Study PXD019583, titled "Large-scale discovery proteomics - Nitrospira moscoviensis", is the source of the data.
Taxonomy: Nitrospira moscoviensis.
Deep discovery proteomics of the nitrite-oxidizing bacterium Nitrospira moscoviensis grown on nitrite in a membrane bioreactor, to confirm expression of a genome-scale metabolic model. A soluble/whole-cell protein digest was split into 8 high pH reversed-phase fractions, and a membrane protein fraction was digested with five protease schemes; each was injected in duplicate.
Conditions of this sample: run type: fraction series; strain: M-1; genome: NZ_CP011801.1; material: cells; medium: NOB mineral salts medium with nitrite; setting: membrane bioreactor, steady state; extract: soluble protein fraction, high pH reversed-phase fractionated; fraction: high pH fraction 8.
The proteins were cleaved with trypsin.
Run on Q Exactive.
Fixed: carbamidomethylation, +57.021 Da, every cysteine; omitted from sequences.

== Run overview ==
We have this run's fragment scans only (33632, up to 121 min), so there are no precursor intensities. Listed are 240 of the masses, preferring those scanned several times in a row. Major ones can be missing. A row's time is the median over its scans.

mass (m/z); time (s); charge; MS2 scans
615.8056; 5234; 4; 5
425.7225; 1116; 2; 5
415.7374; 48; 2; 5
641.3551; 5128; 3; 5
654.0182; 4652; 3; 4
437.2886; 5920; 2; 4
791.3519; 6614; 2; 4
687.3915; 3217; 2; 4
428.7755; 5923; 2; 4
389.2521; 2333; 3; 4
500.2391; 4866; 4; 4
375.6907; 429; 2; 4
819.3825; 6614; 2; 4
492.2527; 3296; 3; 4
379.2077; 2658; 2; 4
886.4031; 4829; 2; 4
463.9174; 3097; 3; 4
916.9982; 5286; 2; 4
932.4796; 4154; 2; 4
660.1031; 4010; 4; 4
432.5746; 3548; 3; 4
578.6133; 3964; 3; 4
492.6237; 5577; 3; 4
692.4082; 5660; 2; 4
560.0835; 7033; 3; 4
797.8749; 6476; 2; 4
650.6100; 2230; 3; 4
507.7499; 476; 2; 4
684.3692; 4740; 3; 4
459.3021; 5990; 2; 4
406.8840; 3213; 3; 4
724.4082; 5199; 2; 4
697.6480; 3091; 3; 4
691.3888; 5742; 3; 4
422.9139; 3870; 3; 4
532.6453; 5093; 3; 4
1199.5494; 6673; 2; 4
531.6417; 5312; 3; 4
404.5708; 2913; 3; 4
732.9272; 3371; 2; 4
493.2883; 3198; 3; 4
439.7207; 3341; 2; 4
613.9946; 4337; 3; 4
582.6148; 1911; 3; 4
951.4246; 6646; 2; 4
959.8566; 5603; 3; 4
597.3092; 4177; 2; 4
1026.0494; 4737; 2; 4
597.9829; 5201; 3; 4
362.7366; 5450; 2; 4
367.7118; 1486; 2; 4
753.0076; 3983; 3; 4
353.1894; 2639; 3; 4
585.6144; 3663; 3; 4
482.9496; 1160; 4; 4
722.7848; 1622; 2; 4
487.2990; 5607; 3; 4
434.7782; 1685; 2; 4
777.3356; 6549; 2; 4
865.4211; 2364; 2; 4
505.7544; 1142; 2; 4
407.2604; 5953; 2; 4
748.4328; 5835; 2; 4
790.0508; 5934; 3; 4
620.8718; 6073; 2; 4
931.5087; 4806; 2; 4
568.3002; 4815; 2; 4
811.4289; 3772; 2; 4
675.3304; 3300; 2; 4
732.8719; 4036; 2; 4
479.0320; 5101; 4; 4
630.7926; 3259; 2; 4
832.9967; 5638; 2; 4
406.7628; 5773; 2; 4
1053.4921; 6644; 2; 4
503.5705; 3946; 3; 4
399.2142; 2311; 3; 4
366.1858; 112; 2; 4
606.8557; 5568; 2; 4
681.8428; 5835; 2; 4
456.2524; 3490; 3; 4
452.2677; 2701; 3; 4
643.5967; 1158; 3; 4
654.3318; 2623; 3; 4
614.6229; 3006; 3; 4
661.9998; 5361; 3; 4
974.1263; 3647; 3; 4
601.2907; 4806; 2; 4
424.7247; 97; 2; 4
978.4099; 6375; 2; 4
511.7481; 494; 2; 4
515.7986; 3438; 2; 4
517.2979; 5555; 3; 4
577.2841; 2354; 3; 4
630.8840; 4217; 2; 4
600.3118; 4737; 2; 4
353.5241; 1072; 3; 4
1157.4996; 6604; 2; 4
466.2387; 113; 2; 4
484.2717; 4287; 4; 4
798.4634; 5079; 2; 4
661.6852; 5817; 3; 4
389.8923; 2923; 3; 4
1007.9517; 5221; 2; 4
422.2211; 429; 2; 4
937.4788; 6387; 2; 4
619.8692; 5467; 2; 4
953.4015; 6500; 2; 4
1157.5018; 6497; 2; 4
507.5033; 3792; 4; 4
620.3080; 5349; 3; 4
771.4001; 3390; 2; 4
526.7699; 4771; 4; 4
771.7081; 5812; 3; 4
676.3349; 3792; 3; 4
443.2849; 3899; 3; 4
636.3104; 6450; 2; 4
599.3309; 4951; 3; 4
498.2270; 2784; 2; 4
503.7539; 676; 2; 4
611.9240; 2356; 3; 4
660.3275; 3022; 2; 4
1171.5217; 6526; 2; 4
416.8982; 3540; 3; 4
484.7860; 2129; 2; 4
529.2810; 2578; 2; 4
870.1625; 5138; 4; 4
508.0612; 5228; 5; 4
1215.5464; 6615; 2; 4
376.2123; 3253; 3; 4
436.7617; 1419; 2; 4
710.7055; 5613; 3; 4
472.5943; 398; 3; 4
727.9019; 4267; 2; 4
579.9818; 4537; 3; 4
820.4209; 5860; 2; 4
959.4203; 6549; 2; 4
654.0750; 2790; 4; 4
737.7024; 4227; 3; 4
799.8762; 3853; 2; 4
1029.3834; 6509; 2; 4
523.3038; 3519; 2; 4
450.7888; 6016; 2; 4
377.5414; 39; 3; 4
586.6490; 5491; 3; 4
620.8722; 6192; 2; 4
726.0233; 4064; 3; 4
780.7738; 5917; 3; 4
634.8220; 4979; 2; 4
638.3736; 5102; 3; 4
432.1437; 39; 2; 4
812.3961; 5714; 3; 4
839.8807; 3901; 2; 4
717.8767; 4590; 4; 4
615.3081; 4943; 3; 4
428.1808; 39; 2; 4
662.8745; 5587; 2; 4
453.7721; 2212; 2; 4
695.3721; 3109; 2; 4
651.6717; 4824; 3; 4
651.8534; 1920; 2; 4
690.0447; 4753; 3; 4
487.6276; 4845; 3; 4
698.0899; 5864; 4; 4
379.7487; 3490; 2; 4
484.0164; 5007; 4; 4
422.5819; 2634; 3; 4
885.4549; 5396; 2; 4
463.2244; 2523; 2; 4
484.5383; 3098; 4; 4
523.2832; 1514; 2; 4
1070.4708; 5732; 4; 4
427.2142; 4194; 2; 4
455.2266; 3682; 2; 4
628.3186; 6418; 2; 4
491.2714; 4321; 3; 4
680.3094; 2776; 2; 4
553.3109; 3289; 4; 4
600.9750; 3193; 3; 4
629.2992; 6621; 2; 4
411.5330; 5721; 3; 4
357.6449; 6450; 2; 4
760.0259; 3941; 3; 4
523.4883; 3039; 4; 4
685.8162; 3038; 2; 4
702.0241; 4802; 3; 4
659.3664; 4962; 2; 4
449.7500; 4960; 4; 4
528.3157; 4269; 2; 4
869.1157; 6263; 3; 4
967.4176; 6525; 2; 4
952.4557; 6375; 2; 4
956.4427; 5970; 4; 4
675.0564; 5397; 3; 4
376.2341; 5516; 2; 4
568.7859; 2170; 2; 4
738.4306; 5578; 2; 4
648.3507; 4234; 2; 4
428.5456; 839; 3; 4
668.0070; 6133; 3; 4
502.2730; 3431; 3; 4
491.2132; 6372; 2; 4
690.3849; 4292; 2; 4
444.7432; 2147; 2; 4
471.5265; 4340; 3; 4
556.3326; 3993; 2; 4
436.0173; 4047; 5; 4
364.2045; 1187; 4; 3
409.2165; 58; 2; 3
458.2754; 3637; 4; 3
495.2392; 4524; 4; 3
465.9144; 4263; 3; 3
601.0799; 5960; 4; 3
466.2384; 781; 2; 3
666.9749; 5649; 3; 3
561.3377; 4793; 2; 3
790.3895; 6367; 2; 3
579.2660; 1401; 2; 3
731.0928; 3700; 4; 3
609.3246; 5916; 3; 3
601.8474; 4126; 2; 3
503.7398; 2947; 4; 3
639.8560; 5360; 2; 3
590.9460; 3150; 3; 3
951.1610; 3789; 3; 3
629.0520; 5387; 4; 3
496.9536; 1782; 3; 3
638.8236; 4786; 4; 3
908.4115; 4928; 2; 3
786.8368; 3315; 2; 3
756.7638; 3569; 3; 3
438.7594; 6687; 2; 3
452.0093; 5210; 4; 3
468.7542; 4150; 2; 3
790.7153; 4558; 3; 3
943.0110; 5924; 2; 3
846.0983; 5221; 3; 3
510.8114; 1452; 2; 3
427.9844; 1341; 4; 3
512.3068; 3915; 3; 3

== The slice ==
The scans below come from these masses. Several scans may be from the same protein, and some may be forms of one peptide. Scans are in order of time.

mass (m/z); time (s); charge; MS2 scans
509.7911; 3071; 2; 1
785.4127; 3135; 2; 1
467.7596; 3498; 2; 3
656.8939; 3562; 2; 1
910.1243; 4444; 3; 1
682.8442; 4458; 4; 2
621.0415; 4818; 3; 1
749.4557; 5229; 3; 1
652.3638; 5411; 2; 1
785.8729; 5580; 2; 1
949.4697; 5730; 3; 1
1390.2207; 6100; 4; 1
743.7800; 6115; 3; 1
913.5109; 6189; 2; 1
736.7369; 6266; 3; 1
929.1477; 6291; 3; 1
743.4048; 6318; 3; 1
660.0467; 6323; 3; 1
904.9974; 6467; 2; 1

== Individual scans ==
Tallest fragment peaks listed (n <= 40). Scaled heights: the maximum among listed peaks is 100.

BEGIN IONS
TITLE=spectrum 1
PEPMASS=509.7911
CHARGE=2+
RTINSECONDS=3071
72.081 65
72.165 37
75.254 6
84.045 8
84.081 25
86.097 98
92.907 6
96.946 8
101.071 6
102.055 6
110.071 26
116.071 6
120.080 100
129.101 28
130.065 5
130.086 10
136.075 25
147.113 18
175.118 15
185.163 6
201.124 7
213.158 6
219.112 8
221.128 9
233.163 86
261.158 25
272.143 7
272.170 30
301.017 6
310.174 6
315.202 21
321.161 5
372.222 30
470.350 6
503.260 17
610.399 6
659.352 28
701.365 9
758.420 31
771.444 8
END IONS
What each peak is:
| m/z | ion |
|---|---|
| 147.113 | y1 |
| 315.202 | y3 |
| 372.222 | y4 |
| 503.260 | y5 |
| 659.352 | y7 |
| 758.420 | y8 |
| 261.158 | b2 |
| 129.101 | y1-H2O |
| 130.086 | y1-NH3 |
| 201.124 | y2-NH3 |
| 233.163 | a2 |
| 185.163 | int. IV-CO |
| 213.158 | int. IV |
| 72.081 | immonium V |
| 84.081 | immonium K-NH3 |
| 86.097 | immonium L/I |
| 120.080 | immonium F |
Matches:
  FIVGVMGPAK - confident

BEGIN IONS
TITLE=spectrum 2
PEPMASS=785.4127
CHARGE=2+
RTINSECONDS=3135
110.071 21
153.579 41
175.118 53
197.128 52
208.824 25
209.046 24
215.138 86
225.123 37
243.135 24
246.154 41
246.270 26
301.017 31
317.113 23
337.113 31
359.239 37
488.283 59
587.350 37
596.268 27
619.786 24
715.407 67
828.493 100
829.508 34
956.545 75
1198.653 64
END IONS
What each peak is:
| m/z | ion |
|---|---|
| 175.118 | y1 |
| 246.154 | y2 |
| 359.239 | y3 |
| 488.283 | y4 |
| 587.350 | y5 |
| 715.407 | y6 |
| 828.493 | y7 |
| 956.545 | y8 |
| 1198.653 | y10 |
| 243.135 | b2 |
| 225.123 | b2-H2O |
| 596.268 | b5-H2O |
| 215.138 | a2 |
Matches:
  ELENQQLQVEIAR - confident

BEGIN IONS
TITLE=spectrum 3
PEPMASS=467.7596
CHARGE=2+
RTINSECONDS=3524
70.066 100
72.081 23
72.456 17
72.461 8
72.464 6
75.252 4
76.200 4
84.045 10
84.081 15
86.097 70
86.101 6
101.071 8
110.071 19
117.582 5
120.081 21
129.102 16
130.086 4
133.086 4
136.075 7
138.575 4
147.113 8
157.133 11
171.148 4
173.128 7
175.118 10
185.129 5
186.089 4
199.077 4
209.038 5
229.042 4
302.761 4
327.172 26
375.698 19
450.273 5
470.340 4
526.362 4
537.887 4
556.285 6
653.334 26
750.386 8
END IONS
What each peak is:
| m/z | ion |
|---|---|
| 175.118 | y1 |
| 556.285 | y4 |
| 653.334 | y5 |
| 327.172 | y5(2+) |
| 750.386 | y6 |
| 375.698 | y6(2+) |
| 185.129 | b2 |
| 157.133 | a2 |
| 70.066 | immonium P |
| 86.097 | immonium L/I |
| 120.081 | immonium F |
Matches:
  LAPPSFFR - probable

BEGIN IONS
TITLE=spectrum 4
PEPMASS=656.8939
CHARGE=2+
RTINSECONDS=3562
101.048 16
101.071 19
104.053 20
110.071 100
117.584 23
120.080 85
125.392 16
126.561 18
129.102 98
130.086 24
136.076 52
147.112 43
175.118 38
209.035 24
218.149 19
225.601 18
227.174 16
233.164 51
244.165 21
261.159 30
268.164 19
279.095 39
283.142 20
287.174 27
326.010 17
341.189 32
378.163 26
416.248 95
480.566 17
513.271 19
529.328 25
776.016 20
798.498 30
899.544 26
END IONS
What each peak is:
| m/z | ion |
|---|---|
| 147.112 | y1 |
| 218.149 | y2 |
| 416.248 | y4 |
| 529.328 | y5 |
| 798.498 | y8 |
| 899.544 | y9 |
| 130.086 | y1-NH3 |
| 283.142 | b4-H2O |
| 129.102 | a2 |
Matches:
  VGGSLTVGILPTAK - probable

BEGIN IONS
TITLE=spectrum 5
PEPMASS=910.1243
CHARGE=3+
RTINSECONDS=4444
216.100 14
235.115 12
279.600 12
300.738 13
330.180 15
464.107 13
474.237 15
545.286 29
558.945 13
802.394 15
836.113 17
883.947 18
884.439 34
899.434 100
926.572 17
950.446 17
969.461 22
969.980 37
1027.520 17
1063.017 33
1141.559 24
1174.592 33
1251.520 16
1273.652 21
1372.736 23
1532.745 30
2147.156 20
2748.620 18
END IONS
What each peak is:
| m/z | ion |
|---|---|
| 545.286 | y4 |
| 802.394 | y7 |
| 899.434 | y8 |
| 1027.520 | y9 |
| 1174.592 | y10 |
| 1273.652 | y11 |
| 1372.736 | y12 |
| 1532.745 | y13 |
| 883.947 | y15(2+) |
| 969.461 | y17(2+) |
| 330.180 | b3-H2O |
Matches:
  LSFTGVSVGNPHCVVFKPAGEPWSR - probable

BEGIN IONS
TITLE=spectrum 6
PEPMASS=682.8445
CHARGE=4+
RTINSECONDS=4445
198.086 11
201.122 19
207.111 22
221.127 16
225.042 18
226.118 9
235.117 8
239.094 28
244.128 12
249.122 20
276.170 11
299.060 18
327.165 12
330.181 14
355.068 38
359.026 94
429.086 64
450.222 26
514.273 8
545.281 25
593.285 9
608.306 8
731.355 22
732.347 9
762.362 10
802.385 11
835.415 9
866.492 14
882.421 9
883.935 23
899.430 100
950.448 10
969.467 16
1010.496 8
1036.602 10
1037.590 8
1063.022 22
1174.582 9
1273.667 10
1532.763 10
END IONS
Same neutral mass as scan 5, at another charge and at about the same time. Shared peaks include that scan's y4, y7, y8, y10, y11, y13, y15(2+) and y17(2+).
What each peak is:
| m/z | ion |
|---|---|
| 545.281 | y4 |
| 731.355 | y6 |
| 802.385 | y7 |
| 899.430 | y8 |
| 450.222 | y8(2+) |
| 514.273 | y9(2+) |
| 1174.582 | y10 |
| 1273.667 | y11 |
| 1532.763 | y13 |
| 835.415 | y14(2+) |
| 883.935 | y15(2+) |
| 969.467 | y17(2+) |
| 201.122 | b2 |
| 882.421 | y8-NH3 |
| 1010.496 | y9-NH3 |
| 330.181 | b3-H2O |
| 226.118 | int. PAG |
| 244.128 | int. GVS |
| 593.285 | int. PHCVV |
Matches:
  LSFTGVSVGNPHCVVFKPAGEPWSR - confident

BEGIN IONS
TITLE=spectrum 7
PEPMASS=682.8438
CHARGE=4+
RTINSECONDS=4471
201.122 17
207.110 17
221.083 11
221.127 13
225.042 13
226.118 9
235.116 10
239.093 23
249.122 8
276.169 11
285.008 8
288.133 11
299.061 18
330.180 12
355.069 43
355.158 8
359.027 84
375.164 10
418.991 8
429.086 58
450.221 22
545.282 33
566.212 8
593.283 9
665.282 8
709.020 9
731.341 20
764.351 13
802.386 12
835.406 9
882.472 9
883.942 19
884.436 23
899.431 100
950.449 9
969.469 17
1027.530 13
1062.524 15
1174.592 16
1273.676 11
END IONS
The same precursor as scan 6 and at about the same time. Shared peaks include that scan's y7, y8, y8(2+), y10, y11, y14(2+), y15(2+) and y17(2+).
What each peak is:
| m/z | ion |
|---|---|
| 545.282 | y4 |
| 731.341 | y6 |
| 802.386 | y7 |
| 899.431 | y8 |
| 450.221 | y8(2+) |
| 1027.530 | y9 |
| 1174.592 | y10 |
| 1273.676 | y11 |
| 835.406 | y14(2+) |
| 883.942 | y15(2+) |
| 969.469 | y17(2+) |
| 1062.524 | y19(2+) |
| 201.122 | b2 |
| 330.180 | b3-H2O |
| 221.127 | int. FT-CO |
| 226.118 | int. PAG |
| 235.116 | int. PH |
| 249.122 | int. FT |
| 276.169 | int. FK |
| 355.158 | int. PAGE |
| 593.283 | int. PHCVV |
| 884.436 | y15(2+) isotope |
Matches:
  LSFTGVSVGNPHCVVFKPAGEPWSR - confident

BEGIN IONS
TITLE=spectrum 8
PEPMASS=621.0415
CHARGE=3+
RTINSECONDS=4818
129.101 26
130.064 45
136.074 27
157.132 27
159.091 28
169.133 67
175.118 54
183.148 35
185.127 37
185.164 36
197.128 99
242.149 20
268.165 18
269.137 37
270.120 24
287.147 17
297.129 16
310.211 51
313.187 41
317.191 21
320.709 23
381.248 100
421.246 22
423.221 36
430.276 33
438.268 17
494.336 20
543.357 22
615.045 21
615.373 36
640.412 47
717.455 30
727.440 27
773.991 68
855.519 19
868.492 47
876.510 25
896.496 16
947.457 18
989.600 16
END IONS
What each peak is:
| m/z | ion |
|---|---|
| 175.118 | y1 |
| 317.191 | y3 |
| 430.276 | y4 |
| 543.357 | y5 |
| 640.412 | y6 |
| 320.709 | y6(2+) |
| 727.440 | y7 |
| 717.455 | y13(2+) |
| 773.991 | y14(2+) |
| 297.129 | b2-H2O |
| 876.510 | b7-NH3 |
| 438.268 | b7-H2O(2+) |
| 989.600 | b8-NH3 |
| 287.147 | a2 |
| 615.045 | p-H2O(3+) |
| 615.373 | p-NH3(3+) |
| 159.091 | immonium W |
Matches:
  QWLVRPLIQSPLIAAR - confident

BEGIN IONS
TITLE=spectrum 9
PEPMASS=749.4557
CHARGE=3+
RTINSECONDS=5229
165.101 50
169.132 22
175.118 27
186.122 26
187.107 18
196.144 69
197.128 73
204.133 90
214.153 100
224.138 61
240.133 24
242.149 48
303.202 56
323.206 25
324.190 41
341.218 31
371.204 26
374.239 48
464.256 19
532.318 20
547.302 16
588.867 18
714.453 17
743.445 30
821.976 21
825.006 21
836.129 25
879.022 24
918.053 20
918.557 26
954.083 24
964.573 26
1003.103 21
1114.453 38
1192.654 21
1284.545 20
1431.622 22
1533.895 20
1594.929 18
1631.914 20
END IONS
What each peak is:
| m/z | ion |
|---|---|
| 204.133 | y2 |
| 303.202 | y3 |
| 374.239 | y4 |
| 714.453 | y7 |
| 825.006 | y15(2+) |
| 918.053 | y17(2+) |
| 1003.103 | y19(2+) |
| 242.149 | b2 |
| 341.218 | b3 |
| 186.122 | y2-H2O |
| 187.107 | y2-NH3 |
| 224.138 | b2-H2O |
| 323.206 | b3-H2O |
| 324.190 | b3-NH3 |
| 821.976 | b15-H2O(2+) |
| 879.022 | b16-NH3(2+) |
| 214.153 | a2 |
| 743.445 | p-H2O(3+) |
| 918.557 | y17(2+) isotope |
Matches:
  QLVASVVLEQRPLVQLVAVGK - probable

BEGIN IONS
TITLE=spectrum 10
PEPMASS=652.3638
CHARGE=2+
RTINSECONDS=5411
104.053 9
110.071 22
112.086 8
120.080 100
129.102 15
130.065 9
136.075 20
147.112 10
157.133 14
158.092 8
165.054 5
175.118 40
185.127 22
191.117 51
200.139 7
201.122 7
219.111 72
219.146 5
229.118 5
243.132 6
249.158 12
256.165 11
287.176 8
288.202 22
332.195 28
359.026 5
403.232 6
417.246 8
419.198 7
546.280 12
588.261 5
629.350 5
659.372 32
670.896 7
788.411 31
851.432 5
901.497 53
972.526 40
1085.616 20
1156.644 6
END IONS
What each peak is:
| m/z | ion |
|---|---|
| 175.118 | y1 |
| 288.202 | y2 |
| 417.246 | y3 |
| 546.280 | y4 |
| 659.372 | y5 |
| 788.411 | y6 |
| 901.497 | y7 |
| 972.526 | y8 |
| 1085.616 | y9 |
| 1156.644 | y10 |
| 219.111 | b2 |
| 332.195 | b3 |
| 403.232 | b4 |
| 158.092 | y1-NH3 |
| 191.117 | a2 |
| 157.133 | int. AL-CO |
| 185.127 | int. AL |
| 243.132 | int. LE |
| 256.165 | int. ALA |
| 112.086 | immonium R-NH3 |
| 120.080 | immonium F |
Matches:
  FALALELEELR - confident

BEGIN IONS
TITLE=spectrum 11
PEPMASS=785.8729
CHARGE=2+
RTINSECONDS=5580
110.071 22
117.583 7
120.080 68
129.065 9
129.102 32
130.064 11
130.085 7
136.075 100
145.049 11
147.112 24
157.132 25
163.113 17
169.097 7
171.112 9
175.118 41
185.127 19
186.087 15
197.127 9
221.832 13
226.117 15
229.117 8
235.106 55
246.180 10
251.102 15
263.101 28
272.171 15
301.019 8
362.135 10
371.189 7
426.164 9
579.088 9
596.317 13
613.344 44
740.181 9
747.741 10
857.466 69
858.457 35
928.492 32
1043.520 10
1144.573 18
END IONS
What each peak is:
| m/z | ion |
|---|---|
| 175.118 | y1 |
| 272.171 | y2 |
| 613.344 | y5 |
| 857.466 | y7 |
| 928.492 | y8 |
| 1043.520 | y9 |
| 1144.573 | y10 |
| 263.101 | b2 |
| 426.164 | b3 |
| 596.317 | y5-NH3 |
| 235.106 | a2 |
| 169.097 | int. AP |
| 120.080 | immonium F |
| 136.075 | immonium Y |
Matches:
  DFYTDAPFPPFPR at M+1 - confident

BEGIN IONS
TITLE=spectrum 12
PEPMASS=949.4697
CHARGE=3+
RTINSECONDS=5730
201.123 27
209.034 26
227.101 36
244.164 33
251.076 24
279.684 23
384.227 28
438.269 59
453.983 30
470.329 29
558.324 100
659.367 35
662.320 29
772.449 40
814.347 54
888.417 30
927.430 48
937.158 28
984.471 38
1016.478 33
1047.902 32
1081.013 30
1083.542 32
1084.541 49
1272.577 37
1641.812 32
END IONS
What each peak is:
| m/z | ion |
|---|---|
| 558.324 | y5 |
| 659.367 | y6 |
| 772.449 | y7 |
| 814.347 | b8 |
| 927.430 | b9 |
| 1272.577 | b12 |
Matches:
  GHGLGNDYIVMDPTELSFQLTPSNIK - possible

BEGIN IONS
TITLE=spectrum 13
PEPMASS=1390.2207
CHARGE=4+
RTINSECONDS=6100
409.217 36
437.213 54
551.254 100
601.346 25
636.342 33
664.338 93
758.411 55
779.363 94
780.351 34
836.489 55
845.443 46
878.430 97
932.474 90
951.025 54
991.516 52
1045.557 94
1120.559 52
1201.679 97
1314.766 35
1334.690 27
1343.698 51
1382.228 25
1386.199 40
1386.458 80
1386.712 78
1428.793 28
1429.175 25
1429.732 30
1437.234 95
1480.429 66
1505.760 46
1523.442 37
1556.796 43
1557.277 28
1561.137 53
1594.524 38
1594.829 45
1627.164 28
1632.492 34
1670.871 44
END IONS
What each peak is: none
Matches: no confident match

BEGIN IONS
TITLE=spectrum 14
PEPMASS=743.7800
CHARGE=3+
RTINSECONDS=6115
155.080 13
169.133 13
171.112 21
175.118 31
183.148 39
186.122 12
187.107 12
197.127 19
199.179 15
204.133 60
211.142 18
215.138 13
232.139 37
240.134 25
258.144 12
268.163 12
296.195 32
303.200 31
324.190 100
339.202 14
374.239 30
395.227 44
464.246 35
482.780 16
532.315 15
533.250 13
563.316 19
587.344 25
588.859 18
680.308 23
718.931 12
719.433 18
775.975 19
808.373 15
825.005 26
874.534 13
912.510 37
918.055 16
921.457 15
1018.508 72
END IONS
Compared with scan 9, the neutral mass is about 17.03 Da lighter. Recurring here: that scan's y2, y3, y4, y15(2+) and y17(2+). Moved by the same mass: that scan's b3 to 324.190.
What each peak is:
| m/z | ion |
|---|---|
| 204.133 | y2 |
| 303.200 | y3 |
| 374.239 | y4 |
| 718.931 | y13(2+) |
| 825.005 | y15(2+) |
| 874.534 | y16(2+) |
| 918.055 | y17(2+) |
| 324.190 | b3 |
| 395.227 | b4 |
| 186.122 | y2-H2O |
| 187.107 | y2-NH3 |
| 464.246 | b5-H2O |
| 563.316 | b6-H2O |
| 197.127 | a2 |
| 296.195 | a3 |
| 171.112 | int. VA |
| 183.148 | int. PL-CO |
| 211.142 | int. PL |
| 240.134 | int. VAS-H2O |
| 258.144 | int. VAS |
| 719.433 | y13(2+) isotope |
Matches:
  (-17.03)-QLVASVVLEQRPLVQLVAVGK - probable

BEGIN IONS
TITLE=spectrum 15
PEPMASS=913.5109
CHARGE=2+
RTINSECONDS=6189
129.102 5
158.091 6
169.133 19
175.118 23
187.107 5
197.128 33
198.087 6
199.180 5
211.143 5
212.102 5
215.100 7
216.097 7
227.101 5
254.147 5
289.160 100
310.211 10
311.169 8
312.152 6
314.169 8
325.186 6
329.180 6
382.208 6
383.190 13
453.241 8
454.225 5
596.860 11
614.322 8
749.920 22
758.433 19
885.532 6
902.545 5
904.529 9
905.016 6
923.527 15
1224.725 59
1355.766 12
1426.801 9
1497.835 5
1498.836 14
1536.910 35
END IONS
What each peak is:
| m/z | ion |
|---|---|
| 175.118 | y1 |
| 1224.725 | y11 |
| 1355.766 | y12 |
| 1426.801 | y13 |
| 1497.835 | y14 |
| 216.097 | b2 |
| 329.180 | b3 |
| 158.091 | y1-NH3 |
| 198.087 | b2-H2O |
| 311.169 | b3-H2O |
| 312.152 | b3-NH3 |
| 382.208 | b4-H2O |
| 383.190 | b4-NH3 |
| 453.241 | b5-H2O |
| 454.225 | b5-NH3 |
Matches:
  QSLAAMPEILAQLTALR - probable

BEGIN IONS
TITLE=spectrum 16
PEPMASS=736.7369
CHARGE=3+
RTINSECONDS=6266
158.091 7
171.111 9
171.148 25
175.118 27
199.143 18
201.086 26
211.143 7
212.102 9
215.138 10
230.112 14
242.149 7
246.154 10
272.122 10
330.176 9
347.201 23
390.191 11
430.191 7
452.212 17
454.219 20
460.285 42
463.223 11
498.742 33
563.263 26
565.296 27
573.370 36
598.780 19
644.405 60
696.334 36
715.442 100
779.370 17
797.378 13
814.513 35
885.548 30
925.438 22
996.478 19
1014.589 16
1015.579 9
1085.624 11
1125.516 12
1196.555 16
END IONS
What each peak is:
| m/z | ion |
|---|---|
| 175.118 | y1 |
| 246.154 | y2 |
| 347.201 | y3 |
| 460.285 | y4 |
| 573.370 | y5 |
| 644.405 | y6 |
| 715.442 | y7 |
| 814.513 | y8 |
| 885.548 | y9 |
| 1014.589 | y10 |
| 1085.624 | y11 |
| 199.143 | b2 |
| 158.091 | y1-NH3 |
| 330.176 | y3-NH3 |
| 171.148 | a2 |
| 171.111 | int. AV |
| 201.086 | int. AE |
| 212.102 | int. TQ-H2O |
| 215.138 | int. IT |
| 230.112 | int. TQ |
| 242.149 | int. AVA |
| 272.122 | int. AEA |
| 430.191 | int. TQAE |
| 452.212 | int. PPQE |
| 565.296 | int. PPQEL |
| 696.334 | int. PPQELM |
Matches:
  VVPPQELMTQAEAVAALITAR - confident

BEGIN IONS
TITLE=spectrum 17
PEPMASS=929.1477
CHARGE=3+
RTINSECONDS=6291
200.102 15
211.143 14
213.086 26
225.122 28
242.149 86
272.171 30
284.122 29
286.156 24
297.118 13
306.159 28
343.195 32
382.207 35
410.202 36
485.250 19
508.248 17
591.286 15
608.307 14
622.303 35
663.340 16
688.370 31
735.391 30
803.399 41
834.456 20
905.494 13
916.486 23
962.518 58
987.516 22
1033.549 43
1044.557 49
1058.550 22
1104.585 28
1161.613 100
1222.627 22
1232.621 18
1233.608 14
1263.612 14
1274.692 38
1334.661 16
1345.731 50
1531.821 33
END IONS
What each peak is:
| m/z | ion |
|---|---|
| 485.250 | y3 |
| 622.303 | y4 |
| 735.391 | y5 |
| 834.456 | y6 |
| 905.494 | y7 |
| 962.518 | y8 |
| 1033.549 | y9 |
| 1104.585 | y10 |
| 1161.613 | y11 |
| 1274.692 | y12 |
| 1345.731 | y13 |
| 1531.821 | y15 |
| 242.149 | b2 |
| 343.195 | b3 |
| 1232.621 | b25(2+) |
| 225.122 | b2-NH3 |
| 608.307 | b6-H2O |
| 200.102 | int. GAA |
| 213.086 | int. PD |
| 284.122 | int. PDA |
Matches:
  LQTPDALGCQGLSVALGAAGAVLHYFR - confident

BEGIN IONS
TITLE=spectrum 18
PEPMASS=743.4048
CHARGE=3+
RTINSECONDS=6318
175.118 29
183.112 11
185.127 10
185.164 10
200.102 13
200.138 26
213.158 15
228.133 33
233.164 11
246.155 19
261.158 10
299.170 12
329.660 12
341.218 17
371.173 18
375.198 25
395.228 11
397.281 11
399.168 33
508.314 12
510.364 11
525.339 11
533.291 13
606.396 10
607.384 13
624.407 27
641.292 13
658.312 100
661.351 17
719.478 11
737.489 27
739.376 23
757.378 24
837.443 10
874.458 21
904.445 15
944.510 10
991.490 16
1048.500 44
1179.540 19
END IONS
What each peak is:
| m/z | ion |
|---|---|
| 175.118 | y1 |
| 246.155 | y2 |
| 375.198 | y3 |
| 658.312 | y6 |
| 329.660 | y6(2+) |
| 757.378 | y7 |
| 904.445 | y8 |
| 991.490 | y9 |
| 1048.500 | y10 |
| 1179.540 | y11 |
| 228.133 | b2 |
| 299.170 | b3 |
| 525.339 | b5 |
| 624.407 | b6 |
| 737.489 | b7 |
| 641.292 | y6-NH3 |
| 739.376 | y7-H2O |
| 395.228 | b4-NH3 |
| 508.314 | b5-NH3 |
| 606.396 | b6-H2O |
| 607.384 | b6-NH3 |
| 719.478 | b7-H2O |
| 200.138 | a2 |
| 185.127 | int. AL |
| 185.164 | int. IV-CO |
| 200.102 | int. AQ |
| 213.158 | int. IV |
| 397.281 | int. VALI |
Matches:
  QVALIVLLAQMGSFVPADEAR - confident

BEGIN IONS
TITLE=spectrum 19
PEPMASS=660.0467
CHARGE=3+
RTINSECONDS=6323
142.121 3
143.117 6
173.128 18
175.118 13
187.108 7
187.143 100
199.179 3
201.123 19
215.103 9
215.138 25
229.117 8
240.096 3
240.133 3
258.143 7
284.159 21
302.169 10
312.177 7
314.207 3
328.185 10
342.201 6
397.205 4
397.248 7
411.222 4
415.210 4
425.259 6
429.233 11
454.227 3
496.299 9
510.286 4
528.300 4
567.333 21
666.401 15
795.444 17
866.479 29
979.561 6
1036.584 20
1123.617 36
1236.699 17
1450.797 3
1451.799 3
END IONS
What each peak is:
| m/z | ion |
|---|---|
| 175.118 | y1 |
| 312.177 | y2 |
| 425.259 | y3 |
| 496.299 | y4 |
| 567.333 | y5 |
| 666.401 | y6 |
| 795.444 | y7 |
| 866.479 | y8 |
| 979.561 | y9 |
| 1036.584 | y10 |
| 1123.617 | y11 |
| 1236.699 | y12 |
| 1450.797 | y14 |
| 215.138 | b2 |
| 302.169 | b3 |
| 510.286 | y10-NH3(2+) |
| 284.159 | b3-H2O |
| 187.143 | a2 |
| 173.128 | int. LS-CO |
| 187.108 | int. DV-CO |
| 201.123 | int. LS |
| 215.103 | int. DV |
| 229.117 | int. ID |
| 240.133 | int. LSG-H2O |
| 258.143 | int. LSG |
| 314.207 | int. LSL |
| 328.185 | int. IDV |
| 342.201 | int. LID |
| 429.233 | int. SLID |
| 1451.799 | y14 isotope |
Matches:
  TLSLIDVLSGLAEVAALHR - confident

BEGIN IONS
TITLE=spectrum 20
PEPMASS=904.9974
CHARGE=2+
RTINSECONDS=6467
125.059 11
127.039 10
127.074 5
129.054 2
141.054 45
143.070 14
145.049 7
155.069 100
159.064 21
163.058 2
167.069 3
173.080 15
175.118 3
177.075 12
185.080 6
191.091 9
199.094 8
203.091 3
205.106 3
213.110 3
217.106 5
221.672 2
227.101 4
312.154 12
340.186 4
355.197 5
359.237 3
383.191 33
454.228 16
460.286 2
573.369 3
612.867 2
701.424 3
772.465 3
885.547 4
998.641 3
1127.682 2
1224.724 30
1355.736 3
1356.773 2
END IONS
Against scan 15, this peptide measures about 17.03 Da lighter. Recurring here: scan 15's y1 and y11. Moved by the same mass: that scan's b3 to 312.154.
What each peak is:
| m/z | ion |
|---|---|
| 175.118 | y1 |
| 359.237 | y3 |
| 460.286 | y4 |
| 573.369 | y5 |
| 701.424 | y6 |
| 772.465 | y7 |
| 885.547 | y8 |
| 1127.682 | y10 |
| 1224.724 | y11 |
| 612.867 | y11(2+) |
| 312.154 | b3 |
| 383.191 | b4 |
| 454.228 | b5 |
| 355.197 | a4 |
| 340.186 | int. PEI |
Matches:
  (-17.03)-QSLAAMPEILAQLTALR - confident

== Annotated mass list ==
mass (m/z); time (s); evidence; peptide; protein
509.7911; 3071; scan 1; FIVGVMGPAK; Cytochrome (A0A0K2GJR4)
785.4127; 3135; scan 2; ELENQQLQVEIAR; Uncharacterized protein (A0A0K2GG02)
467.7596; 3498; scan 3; LAPPSFFR; Uncharacterized protein (A0A0K2GG02)
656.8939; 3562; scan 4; VGGSLTVGILPTAK; Cytochrome (A0A0K2GJR4)
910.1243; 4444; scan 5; LSFTGVSVGNPHCVVFKPAGEPWSR; dapF
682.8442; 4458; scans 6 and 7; LSFTGVSVGNPHCVVFKPAGEPWSR; dapF
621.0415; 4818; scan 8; QWLVRPLIQSPLIAAR; mutS
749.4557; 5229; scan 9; QLVASVVLEQRPLVQLVAVGK; Uncharacterized protein (A0A0K2GG02)
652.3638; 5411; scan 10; FALALELEELR; Uncharacterized protein (A0A0K2GG02)
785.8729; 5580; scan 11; DFYTDAPFPPFPR at M+1; Uncharacterized protein (A0A0K2GG02)
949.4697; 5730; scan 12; GHGLGNDYIVMDPTELSFQLTPSNIK (uncertain); dapF, if the peptide is right
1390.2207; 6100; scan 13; unassigned; -
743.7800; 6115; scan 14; (-17.03)-QLVASVVLEQRPLVQLVAVGK; Uncharacterized protein (A0A0K2GG02)
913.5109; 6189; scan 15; QSLAAMPEILAQLTALR; mutS
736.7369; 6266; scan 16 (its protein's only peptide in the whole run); VVPPQELMTQAEAVAALITAR; fadB (rests on one peptide)
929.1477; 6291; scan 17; LQTPDALGCQGLSVALGAAGAVLHYFR; mutS
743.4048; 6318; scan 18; QVALIVLLAQMGSFVPADEAR; mutS
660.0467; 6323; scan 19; TLSLIDVLSGLAEVAALHR; mutS
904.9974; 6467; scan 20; (-17.03)-QSLAAMPEILAQLTALR; mutS

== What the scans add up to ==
- Scans 1 and 4: 2 peptides of Cytochrome (NITMOv2_4827, A0A0K2GJR4). These scans cover residues 3-12 and 55-68 of its 180 residues.
- Scans 2, 3, 9, 10, 11 and 14: 5 peptides of Uncharacterized protein (NITMOv2_3138, A0A0K2GG02). These scans cover residues 36-46, 50-62, 73-80, 156-168 and 186-206 of its 220 residues.
- Scans 8, 15, 17, 18, 19 and 20: 5 peptides of DNA mismatch repair protein MutS (mutS, A0A0K2GIR2). These scans cover residues 227-253, 324-339, 388-404, 566-584 and 646-666 of its 884 residues.